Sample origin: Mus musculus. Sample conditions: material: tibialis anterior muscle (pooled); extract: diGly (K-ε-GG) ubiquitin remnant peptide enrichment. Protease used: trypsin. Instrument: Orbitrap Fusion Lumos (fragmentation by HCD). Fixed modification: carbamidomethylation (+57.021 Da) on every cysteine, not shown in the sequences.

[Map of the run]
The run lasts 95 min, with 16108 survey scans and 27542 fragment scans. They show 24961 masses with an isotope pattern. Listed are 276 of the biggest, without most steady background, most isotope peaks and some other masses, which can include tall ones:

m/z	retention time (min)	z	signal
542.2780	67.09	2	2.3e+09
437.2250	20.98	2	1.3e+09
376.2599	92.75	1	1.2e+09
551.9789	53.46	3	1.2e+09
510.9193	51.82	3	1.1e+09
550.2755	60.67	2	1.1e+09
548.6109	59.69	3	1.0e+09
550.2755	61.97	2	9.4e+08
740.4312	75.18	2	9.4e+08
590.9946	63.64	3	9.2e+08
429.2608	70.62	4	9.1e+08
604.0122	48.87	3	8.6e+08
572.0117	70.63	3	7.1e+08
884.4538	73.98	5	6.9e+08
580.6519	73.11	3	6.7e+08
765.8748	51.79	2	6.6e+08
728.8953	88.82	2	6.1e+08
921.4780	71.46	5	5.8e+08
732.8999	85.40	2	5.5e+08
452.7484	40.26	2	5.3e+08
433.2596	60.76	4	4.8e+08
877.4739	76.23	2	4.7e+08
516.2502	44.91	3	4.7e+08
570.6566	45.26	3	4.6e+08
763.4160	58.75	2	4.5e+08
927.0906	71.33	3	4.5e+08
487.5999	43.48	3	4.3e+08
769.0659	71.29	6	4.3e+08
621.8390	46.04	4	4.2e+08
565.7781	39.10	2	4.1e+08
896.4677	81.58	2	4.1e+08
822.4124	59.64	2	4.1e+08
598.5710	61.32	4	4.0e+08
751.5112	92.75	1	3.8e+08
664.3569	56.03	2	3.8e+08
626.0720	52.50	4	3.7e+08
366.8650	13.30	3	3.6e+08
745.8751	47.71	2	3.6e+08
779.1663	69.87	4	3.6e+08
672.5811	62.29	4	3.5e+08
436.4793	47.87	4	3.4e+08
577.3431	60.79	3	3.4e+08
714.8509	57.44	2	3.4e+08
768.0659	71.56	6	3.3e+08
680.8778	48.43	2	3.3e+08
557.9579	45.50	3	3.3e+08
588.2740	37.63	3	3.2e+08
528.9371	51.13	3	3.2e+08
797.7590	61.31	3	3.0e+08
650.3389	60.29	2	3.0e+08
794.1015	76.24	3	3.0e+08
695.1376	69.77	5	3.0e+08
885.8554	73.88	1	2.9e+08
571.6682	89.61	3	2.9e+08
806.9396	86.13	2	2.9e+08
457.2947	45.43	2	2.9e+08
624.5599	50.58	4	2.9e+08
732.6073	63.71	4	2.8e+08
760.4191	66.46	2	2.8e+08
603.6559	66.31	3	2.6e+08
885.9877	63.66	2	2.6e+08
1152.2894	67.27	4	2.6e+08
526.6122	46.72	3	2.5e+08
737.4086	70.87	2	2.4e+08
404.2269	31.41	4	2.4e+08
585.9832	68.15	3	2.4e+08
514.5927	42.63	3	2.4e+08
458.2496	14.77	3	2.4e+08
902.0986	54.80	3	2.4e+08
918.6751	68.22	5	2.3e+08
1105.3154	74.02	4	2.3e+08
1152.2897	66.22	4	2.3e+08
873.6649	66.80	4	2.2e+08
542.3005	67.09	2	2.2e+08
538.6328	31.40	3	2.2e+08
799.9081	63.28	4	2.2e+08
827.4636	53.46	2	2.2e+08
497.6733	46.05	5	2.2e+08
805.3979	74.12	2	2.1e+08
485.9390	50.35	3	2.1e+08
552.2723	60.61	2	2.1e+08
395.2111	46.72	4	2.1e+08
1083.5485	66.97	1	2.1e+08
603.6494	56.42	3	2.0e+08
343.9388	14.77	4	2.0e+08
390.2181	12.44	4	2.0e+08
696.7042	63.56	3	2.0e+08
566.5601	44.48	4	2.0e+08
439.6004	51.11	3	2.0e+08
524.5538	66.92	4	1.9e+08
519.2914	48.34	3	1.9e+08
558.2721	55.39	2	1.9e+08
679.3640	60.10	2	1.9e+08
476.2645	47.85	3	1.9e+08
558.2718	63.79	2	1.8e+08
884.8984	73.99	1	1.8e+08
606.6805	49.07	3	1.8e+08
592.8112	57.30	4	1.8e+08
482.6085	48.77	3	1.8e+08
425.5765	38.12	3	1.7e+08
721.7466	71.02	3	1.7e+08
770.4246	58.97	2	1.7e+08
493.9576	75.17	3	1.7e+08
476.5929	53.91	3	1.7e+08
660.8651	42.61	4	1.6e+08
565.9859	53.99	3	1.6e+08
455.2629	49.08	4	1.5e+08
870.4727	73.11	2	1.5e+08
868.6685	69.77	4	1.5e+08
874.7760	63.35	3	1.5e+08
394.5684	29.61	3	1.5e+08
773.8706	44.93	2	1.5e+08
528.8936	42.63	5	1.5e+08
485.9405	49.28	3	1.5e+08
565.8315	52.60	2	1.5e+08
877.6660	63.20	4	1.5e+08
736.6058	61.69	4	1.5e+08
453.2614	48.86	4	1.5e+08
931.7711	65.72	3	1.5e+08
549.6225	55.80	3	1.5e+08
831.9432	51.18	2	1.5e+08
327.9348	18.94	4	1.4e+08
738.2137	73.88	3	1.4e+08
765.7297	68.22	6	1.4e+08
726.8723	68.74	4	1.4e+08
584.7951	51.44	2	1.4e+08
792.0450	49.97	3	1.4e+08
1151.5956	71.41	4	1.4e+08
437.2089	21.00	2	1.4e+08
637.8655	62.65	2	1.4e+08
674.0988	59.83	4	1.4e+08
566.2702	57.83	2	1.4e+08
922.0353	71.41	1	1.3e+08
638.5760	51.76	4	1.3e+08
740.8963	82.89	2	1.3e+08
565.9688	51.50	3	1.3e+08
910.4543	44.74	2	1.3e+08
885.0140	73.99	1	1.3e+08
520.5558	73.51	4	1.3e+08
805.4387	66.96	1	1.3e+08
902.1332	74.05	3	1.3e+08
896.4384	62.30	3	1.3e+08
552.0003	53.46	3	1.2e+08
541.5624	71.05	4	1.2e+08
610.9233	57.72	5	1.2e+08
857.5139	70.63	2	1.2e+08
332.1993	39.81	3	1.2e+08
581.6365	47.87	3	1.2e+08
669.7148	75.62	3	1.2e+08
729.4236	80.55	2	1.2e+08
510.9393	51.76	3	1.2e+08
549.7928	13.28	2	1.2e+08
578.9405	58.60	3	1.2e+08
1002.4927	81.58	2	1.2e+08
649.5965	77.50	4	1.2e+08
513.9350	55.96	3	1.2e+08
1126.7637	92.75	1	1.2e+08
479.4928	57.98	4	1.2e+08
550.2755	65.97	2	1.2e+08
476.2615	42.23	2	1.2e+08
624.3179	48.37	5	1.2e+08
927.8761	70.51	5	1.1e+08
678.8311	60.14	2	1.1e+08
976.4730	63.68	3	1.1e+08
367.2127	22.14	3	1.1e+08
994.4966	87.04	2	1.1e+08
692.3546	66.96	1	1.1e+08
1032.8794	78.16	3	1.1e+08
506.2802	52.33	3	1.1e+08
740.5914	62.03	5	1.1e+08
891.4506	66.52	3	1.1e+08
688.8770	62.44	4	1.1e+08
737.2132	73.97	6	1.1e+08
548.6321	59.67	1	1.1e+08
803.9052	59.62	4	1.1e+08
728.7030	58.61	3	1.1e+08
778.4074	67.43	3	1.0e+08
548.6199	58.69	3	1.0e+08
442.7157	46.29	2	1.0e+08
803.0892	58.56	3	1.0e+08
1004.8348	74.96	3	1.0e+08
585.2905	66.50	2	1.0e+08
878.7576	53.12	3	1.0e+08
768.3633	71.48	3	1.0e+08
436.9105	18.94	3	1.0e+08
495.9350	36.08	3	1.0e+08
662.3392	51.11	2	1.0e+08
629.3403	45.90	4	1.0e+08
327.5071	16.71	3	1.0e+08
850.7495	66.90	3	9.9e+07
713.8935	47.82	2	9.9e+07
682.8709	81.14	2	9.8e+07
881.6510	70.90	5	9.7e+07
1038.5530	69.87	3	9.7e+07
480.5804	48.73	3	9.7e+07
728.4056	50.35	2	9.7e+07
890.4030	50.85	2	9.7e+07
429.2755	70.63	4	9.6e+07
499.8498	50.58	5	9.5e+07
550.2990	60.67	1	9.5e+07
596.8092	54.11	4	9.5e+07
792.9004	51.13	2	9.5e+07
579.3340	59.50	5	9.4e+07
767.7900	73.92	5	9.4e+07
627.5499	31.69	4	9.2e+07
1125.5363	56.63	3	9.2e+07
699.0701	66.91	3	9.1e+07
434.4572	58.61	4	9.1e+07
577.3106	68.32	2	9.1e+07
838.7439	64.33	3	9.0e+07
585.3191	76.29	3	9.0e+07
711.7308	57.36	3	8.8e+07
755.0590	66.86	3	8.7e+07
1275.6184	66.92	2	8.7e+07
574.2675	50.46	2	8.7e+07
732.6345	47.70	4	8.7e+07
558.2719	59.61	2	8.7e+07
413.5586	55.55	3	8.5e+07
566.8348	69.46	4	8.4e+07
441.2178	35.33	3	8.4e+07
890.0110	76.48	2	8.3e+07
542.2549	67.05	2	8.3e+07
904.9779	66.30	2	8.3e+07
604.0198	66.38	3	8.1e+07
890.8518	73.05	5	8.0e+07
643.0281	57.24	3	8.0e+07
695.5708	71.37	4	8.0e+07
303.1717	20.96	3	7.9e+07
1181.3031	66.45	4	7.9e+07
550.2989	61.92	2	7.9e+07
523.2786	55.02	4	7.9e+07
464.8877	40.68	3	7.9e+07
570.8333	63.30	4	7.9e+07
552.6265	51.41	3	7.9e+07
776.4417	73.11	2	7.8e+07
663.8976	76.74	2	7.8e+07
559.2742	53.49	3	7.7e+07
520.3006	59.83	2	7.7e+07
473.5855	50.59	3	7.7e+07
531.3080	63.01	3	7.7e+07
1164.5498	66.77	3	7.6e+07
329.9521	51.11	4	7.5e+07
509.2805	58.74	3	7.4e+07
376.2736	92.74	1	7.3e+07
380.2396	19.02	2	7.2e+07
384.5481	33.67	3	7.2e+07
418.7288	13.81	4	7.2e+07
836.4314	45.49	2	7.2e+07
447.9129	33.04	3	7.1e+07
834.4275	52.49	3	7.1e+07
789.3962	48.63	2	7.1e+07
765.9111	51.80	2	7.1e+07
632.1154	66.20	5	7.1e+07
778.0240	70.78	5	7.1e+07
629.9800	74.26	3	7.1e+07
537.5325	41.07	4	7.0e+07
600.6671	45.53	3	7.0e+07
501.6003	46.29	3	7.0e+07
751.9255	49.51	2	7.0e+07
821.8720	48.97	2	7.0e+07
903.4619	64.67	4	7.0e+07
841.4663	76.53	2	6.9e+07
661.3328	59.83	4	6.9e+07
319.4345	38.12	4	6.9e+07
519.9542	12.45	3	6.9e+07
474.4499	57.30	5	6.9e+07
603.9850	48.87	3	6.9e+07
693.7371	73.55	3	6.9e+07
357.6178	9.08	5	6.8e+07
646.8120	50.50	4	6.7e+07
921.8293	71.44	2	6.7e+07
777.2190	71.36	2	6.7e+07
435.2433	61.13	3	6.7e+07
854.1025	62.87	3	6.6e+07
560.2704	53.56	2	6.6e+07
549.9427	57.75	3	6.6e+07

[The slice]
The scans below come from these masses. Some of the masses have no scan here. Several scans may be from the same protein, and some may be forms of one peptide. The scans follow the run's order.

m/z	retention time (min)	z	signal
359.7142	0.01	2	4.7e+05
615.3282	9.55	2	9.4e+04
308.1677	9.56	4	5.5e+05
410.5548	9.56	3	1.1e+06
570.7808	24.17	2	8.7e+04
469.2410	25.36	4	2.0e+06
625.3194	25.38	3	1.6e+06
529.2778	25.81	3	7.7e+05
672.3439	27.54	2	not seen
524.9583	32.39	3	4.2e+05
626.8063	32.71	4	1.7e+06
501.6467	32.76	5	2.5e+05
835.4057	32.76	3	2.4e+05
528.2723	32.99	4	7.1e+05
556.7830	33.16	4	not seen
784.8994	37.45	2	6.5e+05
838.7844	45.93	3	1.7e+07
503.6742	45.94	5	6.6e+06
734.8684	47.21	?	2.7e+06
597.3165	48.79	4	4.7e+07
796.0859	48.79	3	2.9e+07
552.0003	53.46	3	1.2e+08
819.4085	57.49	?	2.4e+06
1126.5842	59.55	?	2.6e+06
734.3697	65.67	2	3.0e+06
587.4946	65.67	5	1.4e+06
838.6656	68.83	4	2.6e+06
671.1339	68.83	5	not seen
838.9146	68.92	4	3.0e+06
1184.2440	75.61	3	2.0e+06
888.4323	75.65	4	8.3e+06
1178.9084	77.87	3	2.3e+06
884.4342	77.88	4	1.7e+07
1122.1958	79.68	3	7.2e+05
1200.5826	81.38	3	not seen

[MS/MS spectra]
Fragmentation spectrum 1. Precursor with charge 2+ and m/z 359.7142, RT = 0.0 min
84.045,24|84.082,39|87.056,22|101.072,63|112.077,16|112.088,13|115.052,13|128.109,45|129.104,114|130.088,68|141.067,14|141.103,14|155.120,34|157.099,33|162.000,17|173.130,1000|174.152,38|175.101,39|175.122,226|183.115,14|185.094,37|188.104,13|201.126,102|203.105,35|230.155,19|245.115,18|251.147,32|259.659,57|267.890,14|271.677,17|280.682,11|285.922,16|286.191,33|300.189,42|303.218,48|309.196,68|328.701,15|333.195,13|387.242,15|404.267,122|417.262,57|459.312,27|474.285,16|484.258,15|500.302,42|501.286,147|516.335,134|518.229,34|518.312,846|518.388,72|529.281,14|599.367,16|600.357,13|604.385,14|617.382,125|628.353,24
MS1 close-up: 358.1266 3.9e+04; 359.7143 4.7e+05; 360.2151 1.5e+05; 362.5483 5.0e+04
Peak identities: nothing assigned
Rank 1: no peptide assigned

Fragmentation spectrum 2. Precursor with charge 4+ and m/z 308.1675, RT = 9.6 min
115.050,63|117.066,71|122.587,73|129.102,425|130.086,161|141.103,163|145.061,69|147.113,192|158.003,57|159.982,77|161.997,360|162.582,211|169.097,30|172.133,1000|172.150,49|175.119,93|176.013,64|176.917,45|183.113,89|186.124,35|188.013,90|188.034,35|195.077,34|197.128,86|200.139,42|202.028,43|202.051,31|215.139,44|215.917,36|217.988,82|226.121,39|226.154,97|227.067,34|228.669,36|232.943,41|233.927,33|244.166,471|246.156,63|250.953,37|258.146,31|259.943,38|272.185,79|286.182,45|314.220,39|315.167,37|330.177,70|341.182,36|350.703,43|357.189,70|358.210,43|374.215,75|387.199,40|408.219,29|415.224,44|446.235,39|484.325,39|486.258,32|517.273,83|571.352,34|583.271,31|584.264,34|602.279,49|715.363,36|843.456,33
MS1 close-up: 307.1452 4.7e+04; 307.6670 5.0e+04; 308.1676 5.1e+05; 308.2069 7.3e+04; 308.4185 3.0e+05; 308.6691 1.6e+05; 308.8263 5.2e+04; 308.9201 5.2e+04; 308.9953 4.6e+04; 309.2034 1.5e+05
Peak identities:
ion	m/z
y1	147.11
y2	244.17
y2++	122.59
y3	358.21
y5	602.28
y6	715.36
y7	843.46
b2	145.06
b3	387.20
y1-H2O	129.10
y1-NH3	130.09
y2-H2O	226.15
y3-NH3	341.18
y5-H2O	584.26
a2	117.07
int. K(gg)KL	484.33
int. KLED	486.26
Rank 1: SGK(gg)KLEDNPK
Confidence: highly likely, 95%

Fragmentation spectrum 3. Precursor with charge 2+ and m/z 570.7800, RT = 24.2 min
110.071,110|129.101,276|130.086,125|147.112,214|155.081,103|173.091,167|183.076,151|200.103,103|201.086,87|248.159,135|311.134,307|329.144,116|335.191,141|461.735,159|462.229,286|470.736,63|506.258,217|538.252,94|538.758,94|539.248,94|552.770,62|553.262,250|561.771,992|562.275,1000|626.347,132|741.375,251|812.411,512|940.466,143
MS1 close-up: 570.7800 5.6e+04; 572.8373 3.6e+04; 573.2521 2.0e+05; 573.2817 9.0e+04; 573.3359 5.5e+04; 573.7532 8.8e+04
Peak identities:
ion	m/z
y1	147.11
y2	248.16
y3	335.19
y5	626.35
y6	741.38
y7	812.41
y8	940.47
y8++	470.74
y9++	506.26
b2	201.09
b3	329.14
y1-H2O	129.10
y1-NH3	130.09
y8-H2O++	461.74
y8-NH3++	462.23
b2-H2O	183.08
b3-H2O	311.13
a2	173.09
precursor-H2O++	561.77
int. AQ	200.10
precursor-H2O++ iso1	562.28
Rank 1: EAQADKYSTK
Confidence: almost certain, 99%

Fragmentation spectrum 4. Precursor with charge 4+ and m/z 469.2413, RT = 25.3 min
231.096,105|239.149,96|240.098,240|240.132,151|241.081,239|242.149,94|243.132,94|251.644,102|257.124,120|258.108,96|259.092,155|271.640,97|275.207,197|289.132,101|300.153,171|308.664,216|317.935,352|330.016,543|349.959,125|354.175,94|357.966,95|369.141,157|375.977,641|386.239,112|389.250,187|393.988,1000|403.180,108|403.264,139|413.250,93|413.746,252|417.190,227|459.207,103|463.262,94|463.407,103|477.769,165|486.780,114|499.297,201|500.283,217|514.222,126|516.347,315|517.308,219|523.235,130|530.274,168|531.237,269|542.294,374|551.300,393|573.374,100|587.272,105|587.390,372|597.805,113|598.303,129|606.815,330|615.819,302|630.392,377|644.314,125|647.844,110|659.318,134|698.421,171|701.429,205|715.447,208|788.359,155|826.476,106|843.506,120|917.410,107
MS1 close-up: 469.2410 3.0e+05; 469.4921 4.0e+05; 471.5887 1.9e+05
Peak identities:
ion	m/z
y2	275.21
y3	403.26
y4	516.35
y5	587.39
y6	715.45
y6+++	239.15
y7	843.51
y8++	486.78
y9++	551.30
y10++	615.82
b2	403.18
b3	531.24
b4	644.31
y3-NH3	386.24
y6-NH3	698.42
y7-NH3	826.48
y7-NH3++	413.75
y8-H2O++	477.77
y9-H2O++	542.29
y10-H2O++	606.82
Rank 1: CK(gg)QLEEEQQALQKK
Confidence: highly likely, 85%
Runners-up: CKQLEEEQQALQK(gg)K (less likely, 10%)
These differ only in where the modification sits.

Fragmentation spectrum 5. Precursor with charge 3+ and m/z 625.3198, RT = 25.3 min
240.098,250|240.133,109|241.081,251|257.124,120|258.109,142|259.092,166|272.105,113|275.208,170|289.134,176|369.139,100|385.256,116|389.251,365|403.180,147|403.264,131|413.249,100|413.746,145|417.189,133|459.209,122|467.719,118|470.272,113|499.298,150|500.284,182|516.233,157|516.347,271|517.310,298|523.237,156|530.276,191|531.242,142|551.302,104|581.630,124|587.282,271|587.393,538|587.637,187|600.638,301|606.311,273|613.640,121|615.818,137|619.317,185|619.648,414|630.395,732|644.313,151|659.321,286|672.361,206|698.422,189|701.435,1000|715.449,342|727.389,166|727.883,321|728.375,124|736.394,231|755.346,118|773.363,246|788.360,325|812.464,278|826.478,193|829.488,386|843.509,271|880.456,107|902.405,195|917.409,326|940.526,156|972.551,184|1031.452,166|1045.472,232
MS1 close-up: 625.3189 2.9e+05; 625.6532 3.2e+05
Peak identities:
ion	m/z
y2	389.25
y3	517.31
y4	630.40
y5	701.44
y6	829.49
b2	289.13
b3	417.19
b4	530.28
b5	659.32
b6	788.36
b7	917.41
b7++	459.21
b8	1045.47
b8++	523.24
y3-H2O	499.30
y3-NH3	500.28
y6-NH3	812.46
y7-NH3	940.53
b2-NH3	272.11
b4-NH3++	257.12
precursor-H2O+++	619.32
precursor-NH3+++	619.65
int. EQ-H2O	240.10
int. EE-H2O	241.08
int. EQ	258.11
int. EE	259.09
Rank 1: CKQLEEEQQALQK(gg)K
Confidence: highly likely, 90%

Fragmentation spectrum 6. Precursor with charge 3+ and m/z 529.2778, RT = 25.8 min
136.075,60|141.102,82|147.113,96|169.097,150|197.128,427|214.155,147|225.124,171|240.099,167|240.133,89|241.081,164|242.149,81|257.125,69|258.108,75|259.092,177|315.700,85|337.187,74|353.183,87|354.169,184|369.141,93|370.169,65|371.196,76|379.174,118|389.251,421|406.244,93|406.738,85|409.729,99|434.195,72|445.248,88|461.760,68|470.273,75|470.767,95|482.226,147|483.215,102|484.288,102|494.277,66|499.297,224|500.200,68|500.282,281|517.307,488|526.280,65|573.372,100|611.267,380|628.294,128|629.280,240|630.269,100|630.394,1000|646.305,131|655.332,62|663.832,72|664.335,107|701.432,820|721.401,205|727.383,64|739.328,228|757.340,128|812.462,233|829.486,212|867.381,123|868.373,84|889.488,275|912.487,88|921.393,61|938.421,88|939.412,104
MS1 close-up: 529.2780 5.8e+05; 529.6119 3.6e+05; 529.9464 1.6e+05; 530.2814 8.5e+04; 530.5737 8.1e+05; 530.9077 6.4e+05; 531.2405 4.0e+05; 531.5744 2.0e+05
Compared with scan 5, the neutral mass is about 288.13 Da lighter. Shared peaks include that scan's y2, y3, y4, y5 and y6. Shifted by that mass: scan 5's b4 to 242.15 (b2 here), b5 to 371.20 (b3 here), b7 to 629.28 (b5 here), b8 to 757.34 (b6 here).
Peak identities:
ion	m/z
y1	147.11
y2	389.25
y3	517.31
y4	630.39
y4++	315.70
y5	701.43
y6	829.49
b2	242.15
b3	371.20
b5	629.28
b6	757.34
y3-H2O	499.30
y3-NH3	500.28
y6-NH3	812.46
y6-NH3++	406.74
y7-NH3++	470.77
y10-H2O++	663.83
y10-NH3++	664.34
b2-NH3	225.12
b3-H2O	353.18
b3-NH3	354.17
b4-H2O	482.23
b4-NH3	483.22
b5-H2O	611.27
b6-H2O	739.33
b7-H2O	867.38
b7-NH3	868.37
b8-H2O	938.42
b8-NH3	939.41
a2	214.16
int. EQ-H2O	240.10
int. EE-H2O	241.08
int. QQ	257.13
int. EQ	258.11
int. EE	259.09
int. LQK(gg)	484.29
Rank 1: QLEEEQQALQK(gg)K
Confidence: highly likely, 85%
Runners-up: QLEEEQQALQKK(gg) (less likely, 15%)
These differ only in where the modification sits.

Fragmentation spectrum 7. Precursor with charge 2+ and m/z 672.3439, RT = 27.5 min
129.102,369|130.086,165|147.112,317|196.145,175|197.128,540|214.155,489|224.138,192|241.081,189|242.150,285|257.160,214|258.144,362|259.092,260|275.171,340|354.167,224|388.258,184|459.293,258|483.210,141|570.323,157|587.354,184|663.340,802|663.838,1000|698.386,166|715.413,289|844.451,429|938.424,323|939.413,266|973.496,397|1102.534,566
Relative to scan 6, this peptide measures about 242.14 Da lighter. Shared peaks include that scan's b2 and y1. Shifted by that mass: that scan's y3 to 275.17 (y2 here), y4 to 388.26 (y3 here), y5 to 459.29 (y4 here), y6 to 587.35 (y5 here).
Peak identities:
ion	m/z
y1	147.11
y2	275.17
y3	388.26
y4	459.29
y5	587.35
y6	715.41
y7	844.45
y8	973.50
y9	1102.53
b2	242.15
y1-H2O	129.10
y1-NH3	130.09
y2-H2O	257.16
y2-NH3	258.14
y5-NH3	570.32
y6-NH3	698.39
b2-H2O	224.14
b3-NH3	354.17
b4-NH3	483.21
b8-H2O	938.42
b8-NH3	939.41
a2	214.16
precursor-H2O++	663.34
precursor-NH3++	663.84
int. EE-H2O	241.08
int. EE	259.09
Rank 1: QLEEEQQALQK
Confidence: almost certain, 99%

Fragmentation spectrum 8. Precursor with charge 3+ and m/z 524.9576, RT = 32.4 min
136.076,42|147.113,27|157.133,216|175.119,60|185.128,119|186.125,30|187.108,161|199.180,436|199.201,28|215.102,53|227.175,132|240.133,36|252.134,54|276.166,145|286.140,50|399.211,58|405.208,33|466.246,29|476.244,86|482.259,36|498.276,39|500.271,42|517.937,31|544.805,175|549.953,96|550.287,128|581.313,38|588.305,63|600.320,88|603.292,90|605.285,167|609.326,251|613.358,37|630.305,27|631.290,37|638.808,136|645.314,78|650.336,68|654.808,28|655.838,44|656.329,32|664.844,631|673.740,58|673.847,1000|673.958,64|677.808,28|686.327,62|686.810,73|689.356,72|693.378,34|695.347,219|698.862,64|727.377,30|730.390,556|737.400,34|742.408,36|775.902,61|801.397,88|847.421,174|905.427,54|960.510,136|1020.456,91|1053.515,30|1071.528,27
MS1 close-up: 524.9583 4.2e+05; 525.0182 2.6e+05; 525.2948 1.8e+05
Peak identities:
ion	m/z
y1	175.12
y2	276.17
y3	405.21
y4	476.24
y5	605.29
y6	847.42
y7	960.51
y8++	544.81
y9++	609.33
y10++	673.85
y11++	730.39
b2	227.18
b5	613.36
y9-H2O++	600.32
y10-H2O++	664.84
a2	199.18
int. LEEK	500.27
Rank 1: LLEEKLK(gg)EAETR
Confidence: almost certain, 99%

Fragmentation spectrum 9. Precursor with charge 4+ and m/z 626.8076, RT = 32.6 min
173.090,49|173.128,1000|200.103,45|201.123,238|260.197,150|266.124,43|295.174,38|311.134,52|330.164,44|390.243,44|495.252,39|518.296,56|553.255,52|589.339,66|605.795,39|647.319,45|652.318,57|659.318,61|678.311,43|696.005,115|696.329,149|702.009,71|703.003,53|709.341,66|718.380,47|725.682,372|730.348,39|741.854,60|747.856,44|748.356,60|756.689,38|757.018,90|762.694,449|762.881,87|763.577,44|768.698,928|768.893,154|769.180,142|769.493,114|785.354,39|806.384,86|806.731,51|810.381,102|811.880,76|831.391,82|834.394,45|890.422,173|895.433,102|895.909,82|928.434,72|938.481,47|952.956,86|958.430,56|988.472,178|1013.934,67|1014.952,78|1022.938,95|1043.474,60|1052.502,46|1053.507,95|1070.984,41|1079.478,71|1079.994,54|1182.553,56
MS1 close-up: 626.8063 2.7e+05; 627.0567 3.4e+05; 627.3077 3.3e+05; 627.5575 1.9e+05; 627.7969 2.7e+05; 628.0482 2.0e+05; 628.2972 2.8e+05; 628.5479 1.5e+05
Peak identities:
ion	m/z
y2	260.20
y5	647.32
y6	810.38
y7	938.48
y8	1053.51
y9	1182.55
y13++	831.39
y14++	895.43
y15++	952.96
y16++	988.47
y16+++	659.32
y17++	1052.50
y17+++	702.01
y18+++	725.68
y19+++	768.70
y20+++	806.38
b2	201.12
b3	330.16
a2	173.13
int. AQ	200.10
Rank 1: SLEAQADKYSTKEDKYEEEIK
Confidence: almost certain, 99%
Probable second peptide in the scan: HQGVMVGMGQKDSYVGDEAQSKR (4+), giving b2 266.12, y3 390.24, b5 553.26, y5 589.34, b6 652.32, b7 709.34, y6 718.38, y8 890.42

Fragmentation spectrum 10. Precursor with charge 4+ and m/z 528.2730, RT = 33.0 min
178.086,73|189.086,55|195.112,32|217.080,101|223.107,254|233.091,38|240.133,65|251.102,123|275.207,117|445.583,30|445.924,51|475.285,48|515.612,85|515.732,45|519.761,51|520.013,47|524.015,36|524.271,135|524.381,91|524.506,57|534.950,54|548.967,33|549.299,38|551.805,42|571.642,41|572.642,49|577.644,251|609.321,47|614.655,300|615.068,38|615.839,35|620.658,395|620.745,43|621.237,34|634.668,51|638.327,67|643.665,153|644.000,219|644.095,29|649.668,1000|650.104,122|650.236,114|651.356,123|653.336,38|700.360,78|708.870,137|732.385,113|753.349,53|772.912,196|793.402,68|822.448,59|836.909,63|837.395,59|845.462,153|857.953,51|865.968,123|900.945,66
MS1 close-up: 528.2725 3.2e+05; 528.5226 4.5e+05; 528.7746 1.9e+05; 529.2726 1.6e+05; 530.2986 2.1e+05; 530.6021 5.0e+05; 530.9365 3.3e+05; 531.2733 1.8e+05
Peak identities:
ion	m/z
y2	275.21
y4	475.29
y6	732.39
y7	845.46
y9++	551.81
y10++	615.84
y11++	651.36
y12++	708.87
y13++	772.91
y13+++	515.61
y14++	822.45
y15++	865.97
y15+++	577.64
y16+++	620.66
y17+++	649.67
b2	251.10
y12-NH3++	700.36
b2-H2O	233.09
a2	223.11
precursor-NH3++++	524.02
int. SE-CO	189.09
int. SE	217.08
Rank 1: YSESVKDAQEKLEQAEKK
Confidence: almost certain, 99%

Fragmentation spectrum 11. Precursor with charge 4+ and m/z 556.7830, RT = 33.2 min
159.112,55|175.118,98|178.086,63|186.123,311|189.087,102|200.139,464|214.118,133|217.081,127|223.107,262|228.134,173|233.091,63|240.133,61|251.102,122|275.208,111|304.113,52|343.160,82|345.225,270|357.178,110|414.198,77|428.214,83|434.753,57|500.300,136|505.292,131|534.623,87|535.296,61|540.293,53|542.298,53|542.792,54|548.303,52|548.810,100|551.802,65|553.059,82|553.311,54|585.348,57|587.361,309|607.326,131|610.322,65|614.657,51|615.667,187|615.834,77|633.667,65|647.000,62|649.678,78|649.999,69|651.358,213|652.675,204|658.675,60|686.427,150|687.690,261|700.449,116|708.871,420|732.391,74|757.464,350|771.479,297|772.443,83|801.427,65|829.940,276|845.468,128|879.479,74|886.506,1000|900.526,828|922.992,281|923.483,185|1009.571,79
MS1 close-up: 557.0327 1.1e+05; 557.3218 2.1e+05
Compared with scan 10, the neutral mass is about 114.04 Da heavier. Shared peaks include scan 10's b2, y2, y6, y7, y9++, y10++, y11++ and y12++. Moved by the same mass, divided by the ion's charge: scan 10's y13++ to 829.94, y14++ to 879.48, y15++ to 922.99, y15+++ to 615.67, y16+++ to 658.68.
Peak identities:
ion	m/z
y2	275.21
y6	732.39
y7	845.47
y9++	551.80
y10++	615.83
y11++	651.36
y12++	708.87
y13++	829.94
y14++	879.48
y15++	922.99
y15+++	615.67
y16+++	658.68
y17+++	687.69
b2	251.10
y10-NH3++	607.33
b2-H2O	233.09
a2	223.11
int. SES	304.11
Rank 1: YSESVK(gg)DAQEKLEQAEKK
Confidence: almost certain, 99%

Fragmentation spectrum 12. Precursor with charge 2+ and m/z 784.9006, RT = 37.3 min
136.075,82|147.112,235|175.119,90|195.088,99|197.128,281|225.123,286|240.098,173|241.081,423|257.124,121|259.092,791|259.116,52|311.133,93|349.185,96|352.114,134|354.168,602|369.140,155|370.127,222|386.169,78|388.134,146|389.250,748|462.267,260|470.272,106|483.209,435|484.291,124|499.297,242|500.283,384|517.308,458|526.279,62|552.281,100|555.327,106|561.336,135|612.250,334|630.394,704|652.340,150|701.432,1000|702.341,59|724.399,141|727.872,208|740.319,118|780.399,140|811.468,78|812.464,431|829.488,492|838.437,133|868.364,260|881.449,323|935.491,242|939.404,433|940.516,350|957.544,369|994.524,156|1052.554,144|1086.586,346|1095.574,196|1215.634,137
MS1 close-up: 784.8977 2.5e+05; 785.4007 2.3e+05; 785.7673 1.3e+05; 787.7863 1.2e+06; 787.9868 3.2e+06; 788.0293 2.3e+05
Against scan 6, this peptide measures about 17.02 Da lighter. The peaks in common include that scan's y1, y2, y3, y4, y5 and y6. Shifted by that mass: that scan's b2 to 225.12, b3 to 354.17, b5 to 612.25, b6 to 740.32.
Peak identities:
ion	m/z
y1	147.11
y2	389.25
y3	517.31
y4	630.39
y5	701.43
y6	829.49
y7	957.54
y8	1086.59
y9	1215.63
b2	225.12
b3	354.17
b4	483.21
b5	612.25
b6	740.32
b7	868.36
b8	939.40
y3-H2O	499.30
y3-NH3	500.28
y6-NH3	812.46
y7-NH3	940.52
a2	197.13
int. EE-H2O	241.08
int. QQ	257.12
int. EE	259.09
int. EEE-H2O	370.13
int. EQQ	386.17
int. EEE	388.13
int. ALQK(gg)	555.33
Rank 1: (pyro)-QLEEEQQALQK(gg)K
Confidence: almost certain, 98%

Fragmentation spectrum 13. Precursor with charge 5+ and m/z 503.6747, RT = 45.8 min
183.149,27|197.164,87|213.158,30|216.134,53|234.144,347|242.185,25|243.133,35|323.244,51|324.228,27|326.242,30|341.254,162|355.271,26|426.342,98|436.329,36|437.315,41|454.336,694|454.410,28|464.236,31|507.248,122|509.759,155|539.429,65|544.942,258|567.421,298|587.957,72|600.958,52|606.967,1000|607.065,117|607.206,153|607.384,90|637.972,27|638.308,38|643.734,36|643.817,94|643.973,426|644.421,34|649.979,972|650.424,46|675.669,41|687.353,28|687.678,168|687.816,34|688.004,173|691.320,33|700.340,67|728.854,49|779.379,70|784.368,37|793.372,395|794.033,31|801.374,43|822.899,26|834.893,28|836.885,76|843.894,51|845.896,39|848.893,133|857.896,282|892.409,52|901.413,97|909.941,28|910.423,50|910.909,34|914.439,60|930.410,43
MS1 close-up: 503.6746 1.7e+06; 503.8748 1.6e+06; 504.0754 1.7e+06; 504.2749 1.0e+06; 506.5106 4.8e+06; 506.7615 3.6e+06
Peak identities:
ion	m/z
y2	234.14
y9++	509.76
y12+++	464.24
y13+++	507.25
y14+++	544.94
y15+++	587.96
y16++	909.94
y16+++	606.97
y17+++	649.98
y18+++	687.68
b2	242.19
b3	341.25
b4	454.34
b5	567.42
y2-H2O	216.13
b3-H2O	323.24
b3-NH3	324.23
b4-H2O	436.33
b4-NH3	437.32
a4	426.34
a5	539.43
int. LV	213.16
int. LE	243.13
int. LVI	326.24
Rank 1: KLVILEGELERSEERAEVAESK
Confidence: almost certain, 99%

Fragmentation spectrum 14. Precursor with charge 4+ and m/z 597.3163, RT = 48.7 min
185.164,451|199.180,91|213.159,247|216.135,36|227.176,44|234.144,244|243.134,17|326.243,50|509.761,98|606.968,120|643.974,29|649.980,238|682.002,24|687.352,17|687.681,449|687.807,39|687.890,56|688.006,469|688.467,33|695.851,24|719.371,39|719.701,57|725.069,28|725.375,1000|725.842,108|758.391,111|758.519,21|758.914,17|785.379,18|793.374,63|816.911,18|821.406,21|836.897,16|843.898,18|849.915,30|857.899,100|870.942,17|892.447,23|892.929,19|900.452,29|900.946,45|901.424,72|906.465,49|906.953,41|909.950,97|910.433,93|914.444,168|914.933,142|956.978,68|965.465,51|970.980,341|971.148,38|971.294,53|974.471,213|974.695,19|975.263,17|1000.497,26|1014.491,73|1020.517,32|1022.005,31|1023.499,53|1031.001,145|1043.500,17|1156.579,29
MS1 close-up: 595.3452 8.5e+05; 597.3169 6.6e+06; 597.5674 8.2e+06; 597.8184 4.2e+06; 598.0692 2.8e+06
Against scan 13, this peptide measures about 128.10 Da lighter. The peaks in common include that scan's y2, y9++, y16++, y16+++, y17+++ and y18+++. Moved by the same mass: scan 13's b3 to 213.16 (b2 here), b4 to 326.24 (b3 here).
Peak identities:
ion	m/z
y2	234.14
y9++	509.76
y12++	695.85
y14++	816.91
y16++	909.95
y16+++	606.97
y17++	974.47
y17+++	649.98
y18++	1031.00
y18+++	687.68
y19+++	725.38
y20+++	758.39
b2	213.16
b3	326.24
y2-H2O	216.14
y9-H2O	1000.50
y16-H2O++	900.95
y16-NH3++	901.42
y17-H2O++	965.47
y18-H2O++	1022.01
a2	185.16
int. IL-CO	199.18
int. IL	227.18
int. LE	243.13
Rank 1: LVILEGELERSEERAEVAESK
Confidence: highly likely, 90%

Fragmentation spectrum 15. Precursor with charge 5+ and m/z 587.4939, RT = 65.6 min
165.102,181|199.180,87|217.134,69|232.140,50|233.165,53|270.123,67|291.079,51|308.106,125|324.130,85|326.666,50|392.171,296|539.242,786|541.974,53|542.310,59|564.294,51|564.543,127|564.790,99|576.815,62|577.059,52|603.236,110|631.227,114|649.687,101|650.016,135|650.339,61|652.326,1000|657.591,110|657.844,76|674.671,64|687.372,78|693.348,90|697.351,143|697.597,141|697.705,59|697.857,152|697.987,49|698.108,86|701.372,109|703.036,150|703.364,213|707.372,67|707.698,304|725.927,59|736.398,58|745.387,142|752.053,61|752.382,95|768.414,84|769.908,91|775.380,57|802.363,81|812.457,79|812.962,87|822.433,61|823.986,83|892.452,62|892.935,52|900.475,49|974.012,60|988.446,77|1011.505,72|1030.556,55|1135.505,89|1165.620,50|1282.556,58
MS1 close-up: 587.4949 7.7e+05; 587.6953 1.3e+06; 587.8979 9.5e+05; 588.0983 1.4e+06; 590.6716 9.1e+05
Peak identities:
ion	m/z
y2	232.14
y3	392.17
y4	539.24
y4++	270.12
y5	652.33
y5++	326.67
y7	822.43
y10	1165.62
y12++	701.37
y13++	769.91
y19+++	768.41
b2	308.11
b5	631.23
b8	988.45
b9	1135.51
b10	1282.56
a5	603.24
int. ADH	324.13
Rank 1: FCADHPFLFFIHHVKTNGILFCGR
Confidence: almost certain, 99%

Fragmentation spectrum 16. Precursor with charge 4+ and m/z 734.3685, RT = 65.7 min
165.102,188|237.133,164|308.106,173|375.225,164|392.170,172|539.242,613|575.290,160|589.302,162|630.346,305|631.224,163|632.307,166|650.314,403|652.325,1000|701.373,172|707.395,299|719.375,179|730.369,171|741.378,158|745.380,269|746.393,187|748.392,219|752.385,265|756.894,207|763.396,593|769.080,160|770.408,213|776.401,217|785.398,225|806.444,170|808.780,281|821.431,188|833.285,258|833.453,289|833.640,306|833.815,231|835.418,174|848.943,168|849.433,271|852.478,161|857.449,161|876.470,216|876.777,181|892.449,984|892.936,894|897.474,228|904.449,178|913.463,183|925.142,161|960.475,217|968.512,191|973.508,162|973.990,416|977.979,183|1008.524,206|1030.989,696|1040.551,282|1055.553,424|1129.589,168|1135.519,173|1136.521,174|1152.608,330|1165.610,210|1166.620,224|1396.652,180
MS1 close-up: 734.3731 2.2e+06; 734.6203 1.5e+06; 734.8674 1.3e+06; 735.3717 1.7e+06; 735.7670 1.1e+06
Peak identities:
ion	m/z
y3	392.17
y4	539.24
y5	652.33
y10	1165.61
y12++	701.37
y16++	973.51
b2	308.11
b5	631.22
b9	1135.52
y6-NH3	748.39
b9 iso1	1136.52
y10 iso1	1166.62
Rank 1: FCADHPFLFFIHHVKTNGILFCGR selected as M+1
Confidence: highly likely, 90%

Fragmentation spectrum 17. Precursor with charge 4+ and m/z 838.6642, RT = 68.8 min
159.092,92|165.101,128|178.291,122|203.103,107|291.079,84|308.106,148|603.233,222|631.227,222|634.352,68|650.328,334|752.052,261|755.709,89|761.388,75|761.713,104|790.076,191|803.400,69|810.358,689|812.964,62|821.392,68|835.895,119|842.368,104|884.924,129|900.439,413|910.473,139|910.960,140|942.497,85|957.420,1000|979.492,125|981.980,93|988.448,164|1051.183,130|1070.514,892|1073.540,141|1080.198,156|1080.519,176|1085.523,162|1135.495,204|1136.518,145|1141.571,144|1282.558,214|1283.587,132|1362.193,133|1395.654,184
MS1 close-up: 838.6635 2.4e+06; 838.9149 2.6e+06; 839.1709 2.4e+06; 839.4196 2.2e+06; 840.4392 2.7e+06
Relative to scan 15, the neutral mass is about 418.19 Da heavier. Recurring here: that scan's b2, b5, b8, b9 and b10. Shifted by that mass, divided by the ion's charge: that scan's y2 to 650.33 (y6 here), y3 to 810.36 (y7 here), y4 to 957.42 (y8 here), y5 to 1070.51 (y9 here), y12++ to 910.47 (y16++ here).
Peak identities:
ion	m/z
y2	203.10
y6	650.33
y7	810.36
y8	957.42
y9	1070.51
y16++	910.47
b2	308.11
b5	631.23
b8	988.45
b9	1135.50
b10	1282.56
b11	1395.65
b14++	884.92
b19++	1141.57
b19+++	761.39
a5	603.23
Rank 1: FCADHPFLFFIHHVKTNGILFCGRFSSP
Confidence: highly likely, 90%

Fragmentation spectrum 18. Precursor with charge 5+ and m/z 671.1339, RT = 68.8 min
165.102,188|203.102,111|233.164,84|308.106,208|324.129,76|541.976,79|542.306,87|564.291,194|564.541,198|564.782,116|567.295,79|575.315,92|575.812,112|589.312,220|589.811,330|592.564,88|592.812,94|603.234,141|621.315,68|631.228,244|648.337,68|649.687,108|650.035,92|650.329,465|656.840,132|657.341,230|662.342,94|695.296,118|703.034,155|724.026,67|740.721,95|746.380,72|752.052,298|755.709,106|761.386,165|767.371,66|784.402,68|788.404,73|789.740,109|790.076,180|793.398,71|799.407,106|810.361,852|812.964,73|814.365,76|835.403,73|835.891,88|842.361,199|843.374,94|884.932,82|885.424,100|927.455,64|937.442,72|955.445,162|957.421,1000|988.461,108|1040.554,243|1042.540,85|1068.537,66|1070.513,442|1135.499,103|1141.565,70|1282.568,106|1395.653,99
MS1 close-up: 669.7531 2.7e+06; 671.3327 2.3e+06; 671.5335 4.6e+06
Same neutral mass as scan 17, at another charge and at about the same time. Recurring here: that scan's b14++, b19++, b19+++, y2, y6, y7, y8 and y9.
Peak identities:
ion	m/z
y2	203.10
y6	650.33
y7	810.36
y8	957.42
y9	1070.51
b2	308.11
b5	631.23
b9	1135.50
b10	1282.57
b11	1395.65
b13++	835.40
b14++	884.93
b19++	1141.57
b19+++	761.39
a5	603.23
int. ADH	324.13
Rank 1: FCADHPFLFFIHHVKTNGILFCGRFSSP
Confidence: highly likely, 90%

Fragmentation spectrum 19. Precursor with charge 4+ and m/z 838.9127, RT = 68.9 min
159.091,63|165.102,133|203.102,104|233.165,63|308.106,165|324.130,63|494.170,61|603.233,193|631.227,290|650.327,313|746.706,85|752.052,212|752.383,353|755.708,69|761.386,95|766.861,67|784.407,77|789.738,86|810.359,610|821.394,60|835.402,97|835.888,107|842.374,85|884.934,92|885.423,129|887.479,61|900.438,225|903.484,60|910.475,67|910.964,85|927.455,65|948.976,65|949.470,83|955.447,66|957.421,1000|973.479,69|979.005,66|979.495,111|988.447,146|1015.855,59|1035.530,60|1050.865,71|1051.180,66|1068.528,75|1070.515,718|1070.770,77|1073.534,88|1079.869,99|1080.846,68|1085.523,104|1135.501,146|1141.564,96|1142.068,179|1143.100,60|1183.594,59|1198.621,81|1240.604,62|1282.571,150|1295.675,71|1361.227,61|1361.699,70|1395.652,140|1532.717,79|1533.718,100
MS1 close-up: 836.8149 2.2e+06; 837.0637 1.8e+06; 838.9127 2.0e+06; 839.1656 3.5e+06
Against scan 18, this peptide measures about 0.99 Da heavier. The peaks in common include scan 18's b11, b13++, b14++, y2, y6, y7, y8 and y9. Shifted by that mass, divided by the ion's charge: that scan's b19++ to 1142.07.
Peak identities:
ion	m/z
y2	203.10
y6	650.33
y7	810.36
y8	957.42
y9	1070.52
y10	1183.59
y11	1240.60
y16++	910.96
y17++	979.50
y23++	1361.70
y26+++	1015.86
b2	308.11
b4	494.17
b5	631.23
b8	988.45
b9	1135.50
b10	1282.57
b11	1395.65
b12	1532.72
b12++	766.86
b13++	835.40
b14++	884.93
b15++	948.98
b18++	1085.52
b19++	1142.07
b20++	1198.62
b26+++	1050.87
b27+++	1079.87
a5	603.23
int. ADH	324.13
b15++ iso1	949.47
b12 iso1	1533.72
Rank 1: FCADHPFLFFIHHVKTN(deam)GILFCGRFSSP
Confidence: highly likely, 85%
Runners-up: something unlisted (less likely, 15%)

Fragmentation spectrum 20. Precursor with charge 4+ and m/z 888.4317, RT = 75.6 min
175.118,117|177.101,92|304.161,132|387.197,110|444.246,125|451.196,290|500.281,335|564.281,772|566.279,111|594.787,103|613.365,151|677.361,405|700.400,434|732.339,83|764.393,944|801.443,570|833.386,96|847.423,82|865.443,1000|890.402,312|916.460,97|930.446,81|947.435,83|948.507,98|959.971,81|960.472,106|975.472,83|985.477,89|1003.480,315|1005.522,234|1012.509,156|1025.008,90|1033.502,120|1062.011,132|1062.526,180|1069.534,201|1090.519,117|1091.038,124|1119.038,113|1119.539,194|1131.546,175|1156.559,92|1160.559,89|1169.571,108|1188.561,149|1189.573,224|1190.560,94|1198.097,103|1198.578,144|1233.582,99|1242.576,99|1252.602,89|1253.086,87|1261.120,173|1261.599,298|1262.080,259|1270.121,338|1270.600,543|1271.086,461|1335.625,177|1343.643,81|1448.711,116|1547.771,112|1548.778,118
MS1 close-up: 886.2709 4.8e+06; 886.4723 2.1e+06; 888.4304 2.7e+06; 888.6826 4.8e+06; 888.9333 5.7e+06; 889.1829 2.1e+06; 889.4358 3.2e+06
Peak identities:
ion	m/z
y1	175.12
y2	304.16
y3	451.20
y4	564.28
y5	677.36
y6	764.39
y7	865.44
y8	1012.51
y9	1069.53
y10	1156.56
b4	444.25
b6	732.34
b7	833.39
b8	890.40
b9	1003.48
b10	1131.55
b10++	566.28
b11	1188.56
b11++	594.79
b12	1335.63
b13	1448.71
b14	1547.77
b16++	916.46
b17++	959.97
b18++	1033.50
b19++	1062.01
b20++	1090.52
b21++	1119.04
b22++	1169.57
b23++	1198.10
b25++	1270.12
b26++	1343.64
y3-CH4SO	387.20
y4-CH4SO	500.28
y5-CH4SO	613.37
y6-CH4SO	700.40
y7-CH4SO	801.44
y7-H2O	847.42
y8-CH4SO	948.51
b9-H2O	985.48
b18-NH3++	1025.01
b22-H2O++	1160.56
b23-NH3++	1189.57
b25-H2O++	1261.12
b25-NH3++	1261.60
b17++ iso1	960.47
b21++ iso1	1119.54
b14 iso1	1548.78
Rank 1: KLSDQCTGLQGFLVFHSFGGGTGSGFTSLLM(ox)ER
Confidence: almost certain, 99%

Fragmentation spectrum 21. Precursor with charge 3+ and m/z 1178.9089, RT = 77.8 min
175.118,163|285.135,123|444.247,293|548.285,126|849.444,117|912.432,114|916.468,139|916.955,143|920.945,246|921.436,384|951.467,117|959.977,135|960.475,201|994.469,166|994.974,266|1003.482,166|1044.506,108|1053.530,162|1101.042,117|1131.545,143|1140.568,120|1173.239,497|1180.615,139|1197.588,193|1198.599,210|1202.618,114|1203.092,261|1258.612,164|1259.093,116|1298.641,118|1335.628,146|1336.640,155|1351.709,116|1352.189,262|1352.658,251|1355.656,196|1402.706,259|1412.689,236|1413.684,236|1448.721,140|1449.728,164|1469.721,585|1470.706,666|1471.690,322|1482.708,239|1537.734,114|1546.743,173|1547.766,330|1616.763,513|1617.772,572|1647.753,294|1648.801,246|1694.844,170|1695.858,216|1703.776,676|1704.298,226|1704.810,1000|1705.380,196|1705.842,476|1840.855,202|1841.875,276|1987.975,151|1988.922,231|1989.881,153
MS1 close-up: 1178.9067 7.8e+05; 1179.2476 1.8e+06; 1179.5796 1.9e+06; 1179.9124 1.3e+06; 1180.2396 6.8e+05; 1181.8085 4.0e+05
Compared with scan 20, the neutral mass is about 15.99 Da lighter. The peaks in common include that scan's b9, b10, b12, b13, b14, b16++, b17++ and y1. Moved by the same mass: scan 20's y4 to 548.29, y7 to 849.44, y9 to 1053.53, y10 to 1140.57.
Peak identities:
ion	m/z
y1	175.12
y4	548.29
y7	849.44
y9	1053.53
y10	1140.57
y11	1197.59
y12	1298.64
y13	1355.66
y14	1412.69
y15	1469.72
y16	1616.76
y17	1703.78
y18	1840.86
y18++	920.95
y19++	994.47
b4	444.25
b9	1003.48
b10	1131.55
b12	1335.63
b13	1448.72
b14	1547.77
b15	1694.84
b16++	916.47
b17++	959.98
y18-NH3++	912.43
y29-NH3++	1537.73
b17-NH3++	951.47
precursor-NH3+++	1173.24
int. FH	285.14
b17++ iso1	960.48
y19++ iso1	994.97
y11 iso1	1198.60
b12 iso1	1336.64
y14 iso1	1413.68
b13 iso1	1449.73
y16 iso1	1617.77
b15 iso1	1695.86
Rank 1: KLSDQCTGLQGFLVFHSFGGGTGSGFTSLLMER
Confidence: almost certain, 99%

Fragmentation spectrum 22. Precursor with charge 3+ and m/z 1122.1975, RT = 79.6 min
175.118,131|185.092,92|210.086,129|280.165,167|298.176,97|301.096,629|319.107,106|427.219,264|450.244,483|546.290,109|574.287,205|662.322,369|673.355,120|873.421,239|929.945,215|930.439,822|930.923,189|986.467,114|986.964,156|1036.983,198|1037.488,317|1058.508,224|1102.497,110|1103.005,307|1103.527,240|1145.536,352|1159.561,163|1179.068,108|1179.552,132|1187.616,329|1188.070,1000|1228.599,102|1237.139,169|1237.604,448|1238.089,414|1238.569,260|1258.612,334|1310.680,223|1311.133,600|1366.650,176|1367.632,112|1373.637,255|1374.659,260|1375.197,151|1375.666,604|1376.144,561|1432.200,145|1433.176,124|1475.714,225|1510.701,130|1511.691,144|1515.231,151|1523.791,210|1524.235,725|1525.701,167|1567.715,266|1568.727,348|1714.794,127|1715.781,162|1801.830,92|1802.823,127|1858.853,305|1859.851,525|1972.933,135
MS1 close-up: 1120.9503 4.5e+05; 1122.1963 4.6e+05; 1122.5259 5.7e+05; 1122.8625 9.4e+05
Peak identities:
ion	m/z
y1	175.12
y3	450.24
y5	662.32
y7	873.42
y8	930.44
y9	1058.51
y10	1145.54
y11	1258.61
y12	1373.64
y13	1510.70
y14	1567.72
y15	1714.79
y16	1801.83
y17	1858.85
y18++	986.47
y19++	1036.98
y20++	1102.50
b3	319.11
y22-NH3++	1179.07
y23-NH3++	1228.60
y25-NH3++	1366.65
y28-NH3++	1515.23
b3-H2O	301.10
int. PS	185.09
int. PSL-H2O	280.17
int. PSL	298.18
int. PSLE	427.22
int. PSLEF	574.29
int. PSLEFV	673.36
y18++ iso1	986.96
y19++ iso1	1037.49
y13 iso1	1511.69
y14 iso1	1568.73
y16 iso1	1802.82
y17 iso1	1859.85
Rank 1: ASCPSLEFVGLMTIGSFGHDLSQGPNPDFQR
Confidence: almost certain, 99%

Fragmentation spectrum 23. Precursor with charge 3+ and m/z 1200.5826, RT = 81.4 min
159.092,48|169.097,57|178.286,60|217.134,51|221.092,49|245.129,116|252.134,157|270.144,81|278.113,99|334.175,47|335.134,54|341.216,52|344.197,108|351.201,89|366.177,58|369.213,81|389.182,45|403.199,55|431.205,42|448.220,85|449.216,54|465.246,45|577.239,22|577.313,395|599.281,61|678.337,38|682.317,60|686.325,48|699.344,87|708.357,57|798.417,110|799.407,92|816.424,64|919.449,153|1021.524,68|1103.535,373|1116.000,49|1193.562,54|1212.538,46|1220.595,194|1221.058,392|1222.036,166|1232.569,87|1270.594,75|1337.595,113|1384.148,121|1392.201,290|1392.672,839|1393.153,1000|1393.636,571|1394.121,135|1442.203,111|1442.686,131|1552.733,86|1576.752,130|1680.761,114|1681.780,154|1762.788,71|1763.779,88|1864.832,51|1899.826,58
Peak identities:
ion	m/z
y4	577.31
y5	708.36
y7	919.45
y9	1103.54
y10	1232.57
y15	1763.78
y19++	1116.00
y21++	1221.06
y22++	1270.59
y24++	1392.67
y25++	1442.20
y28++	1576.75
b3	334.18
b4	448.22
b8	816.42
y21-NH3++	1212.54
y24-NH3++	1384.15
b6-NH3	599.28
b7-H2O	699.34
b8-H2O	798.42
b8-NH3	799.41
int. PA	169.10
int. PF-CO	217.13
int. GY	221.09
int. PF	245.13
int. PAT-H2O	252.13
int. PAT	270.14
int. YN	278.11
int. GYN	335.13
int. VPF	344.20
int. PATV	369.21
int. PWF	431.21
int. PISGWH	678.34
immonium W	159.09
Rank 1: IGYNPATVPFVPISGWHGDN(deam)MLEPSPNMPWFK
Confidence: more likely than not, 75%
Runners-up: something unlisted (less likely, 25%)

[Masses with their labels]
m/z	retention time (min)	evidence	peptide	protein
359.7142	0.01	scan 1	unlabelled	-
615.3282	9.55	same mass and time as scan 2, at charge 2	SGK(gg)KLEDNPK	Eef1a2
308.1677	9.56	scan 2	SGK(gg)KLEDNPK	Eef1a2
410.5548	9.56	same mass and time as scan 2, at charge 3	SGK(gg)KLEDNPK	Eef1a2
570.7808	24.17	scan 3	EAQADKYSTK	Tpm2
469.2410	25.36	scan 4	CK(gg)QLEEEQQALQKK (site uncertain)	Tpm2
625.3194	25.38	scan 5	CKQLEEEQQALQK(gg)K	Tpm2
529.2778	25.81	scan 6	QLEEEQQALQK(gg)K (site uncertain)	Tpm2
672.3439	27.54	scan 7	QLEEEQQALQK	Tpm2
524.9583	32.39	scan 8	LLEEKLK(gg)EAETR	Tpm2
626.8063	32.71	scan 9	SLEAQADKYSTKEDKYEEEIK	Tpm2
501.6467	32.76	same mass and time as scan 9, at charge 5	SLEAQADKYSTKEDKYEEEIK	Tpm2
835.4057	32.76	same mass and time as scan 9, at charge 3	SLEAQADKYSTKEDKYEEEIK	Tpm2
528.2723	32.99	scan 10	YSESVKDAQEKLEQAEKK	Tpm2
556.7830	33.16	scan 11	YSESVK(gg)DAQEKLEQAEKK	Tpm2
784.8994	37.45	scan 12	(pyro)-QLEEEQQALQK(gg)K	Tpm2
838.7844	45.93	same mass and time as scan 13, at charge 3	KLVILEGELERSEERAEVAESK	Tpm2
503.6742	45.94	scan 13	KLVILEGELERSEERAEVAESK	Tpm2
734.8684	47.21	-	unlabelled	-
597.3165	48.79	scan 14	LVILEGELERSEERAEVAESK	Tpm2
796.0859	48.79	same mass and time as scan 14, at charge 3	LVILEGELERSEERAEVAESK	Tpm2
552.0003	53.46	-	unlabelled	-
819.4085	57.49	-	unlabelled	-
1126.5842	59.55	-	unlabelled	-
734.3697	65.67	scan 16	FCADHPFLFFIHHVKTNGILFCGR selected as M+1	Serpinb6
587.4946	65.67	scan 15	FCADHPFLFFIHHVKTNGILFCGR	Serpinb6
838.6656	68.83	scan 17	FCADHPFLFFIHHVKTNGILFCGRFSSP	Serpinb6
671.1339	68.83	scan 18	FCADHPFLFFIHHVKTNGILFCGRFSSP	Serpinb6
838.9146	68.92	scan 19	FCADHPFLFFIHHVKTN(deam)GILFCGRFSSP	Serpinb6
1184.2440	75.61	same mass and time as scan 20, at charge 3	KLSDQCTGLQGFLVFHSFGGGTGSGFTSLLM(ox)ER	Tuba4a
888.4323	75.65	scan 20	KLSDQCTGLQGFLVFHSFGGGTGSGFTSLLM(ox)ER	Tuba4a
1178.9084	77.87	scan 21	KLSDQCTGLQGFLVFHSFGGGTGSGFTSLLMER	Tuba4a
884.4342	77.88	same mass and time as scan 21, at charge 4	KLSDQCTGLQGFLVFHSFGGGTGSGFTSLLMER	Tuba4a
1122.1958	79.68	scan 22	ASCPSLEFVGLMTIGSFGHDLSQGPNPDFQR	Plpbp
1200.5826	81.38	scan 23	IGYNPATVPFVPISGWHGDN(deam)MLEPSPNMPWFK (uncertain)	Eef1a2, if the peptide is right

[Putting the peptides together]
- Scans 3, 4, 5, 6, 7, 8, 9, 10, 11, 12, 13 and 14: 9 peptides of Tropomyosin beta chain (Tpm2, P58774). These scans cover residues 36-49, 60-77, 168-189 and 206-238 of its 284 residues.
- Scans 15, 16, 17, 18 and 19: 2 peptides of Serpin B6 (Serpinb6, Q60854). These scans cover residues 351-378 of its 378 residues.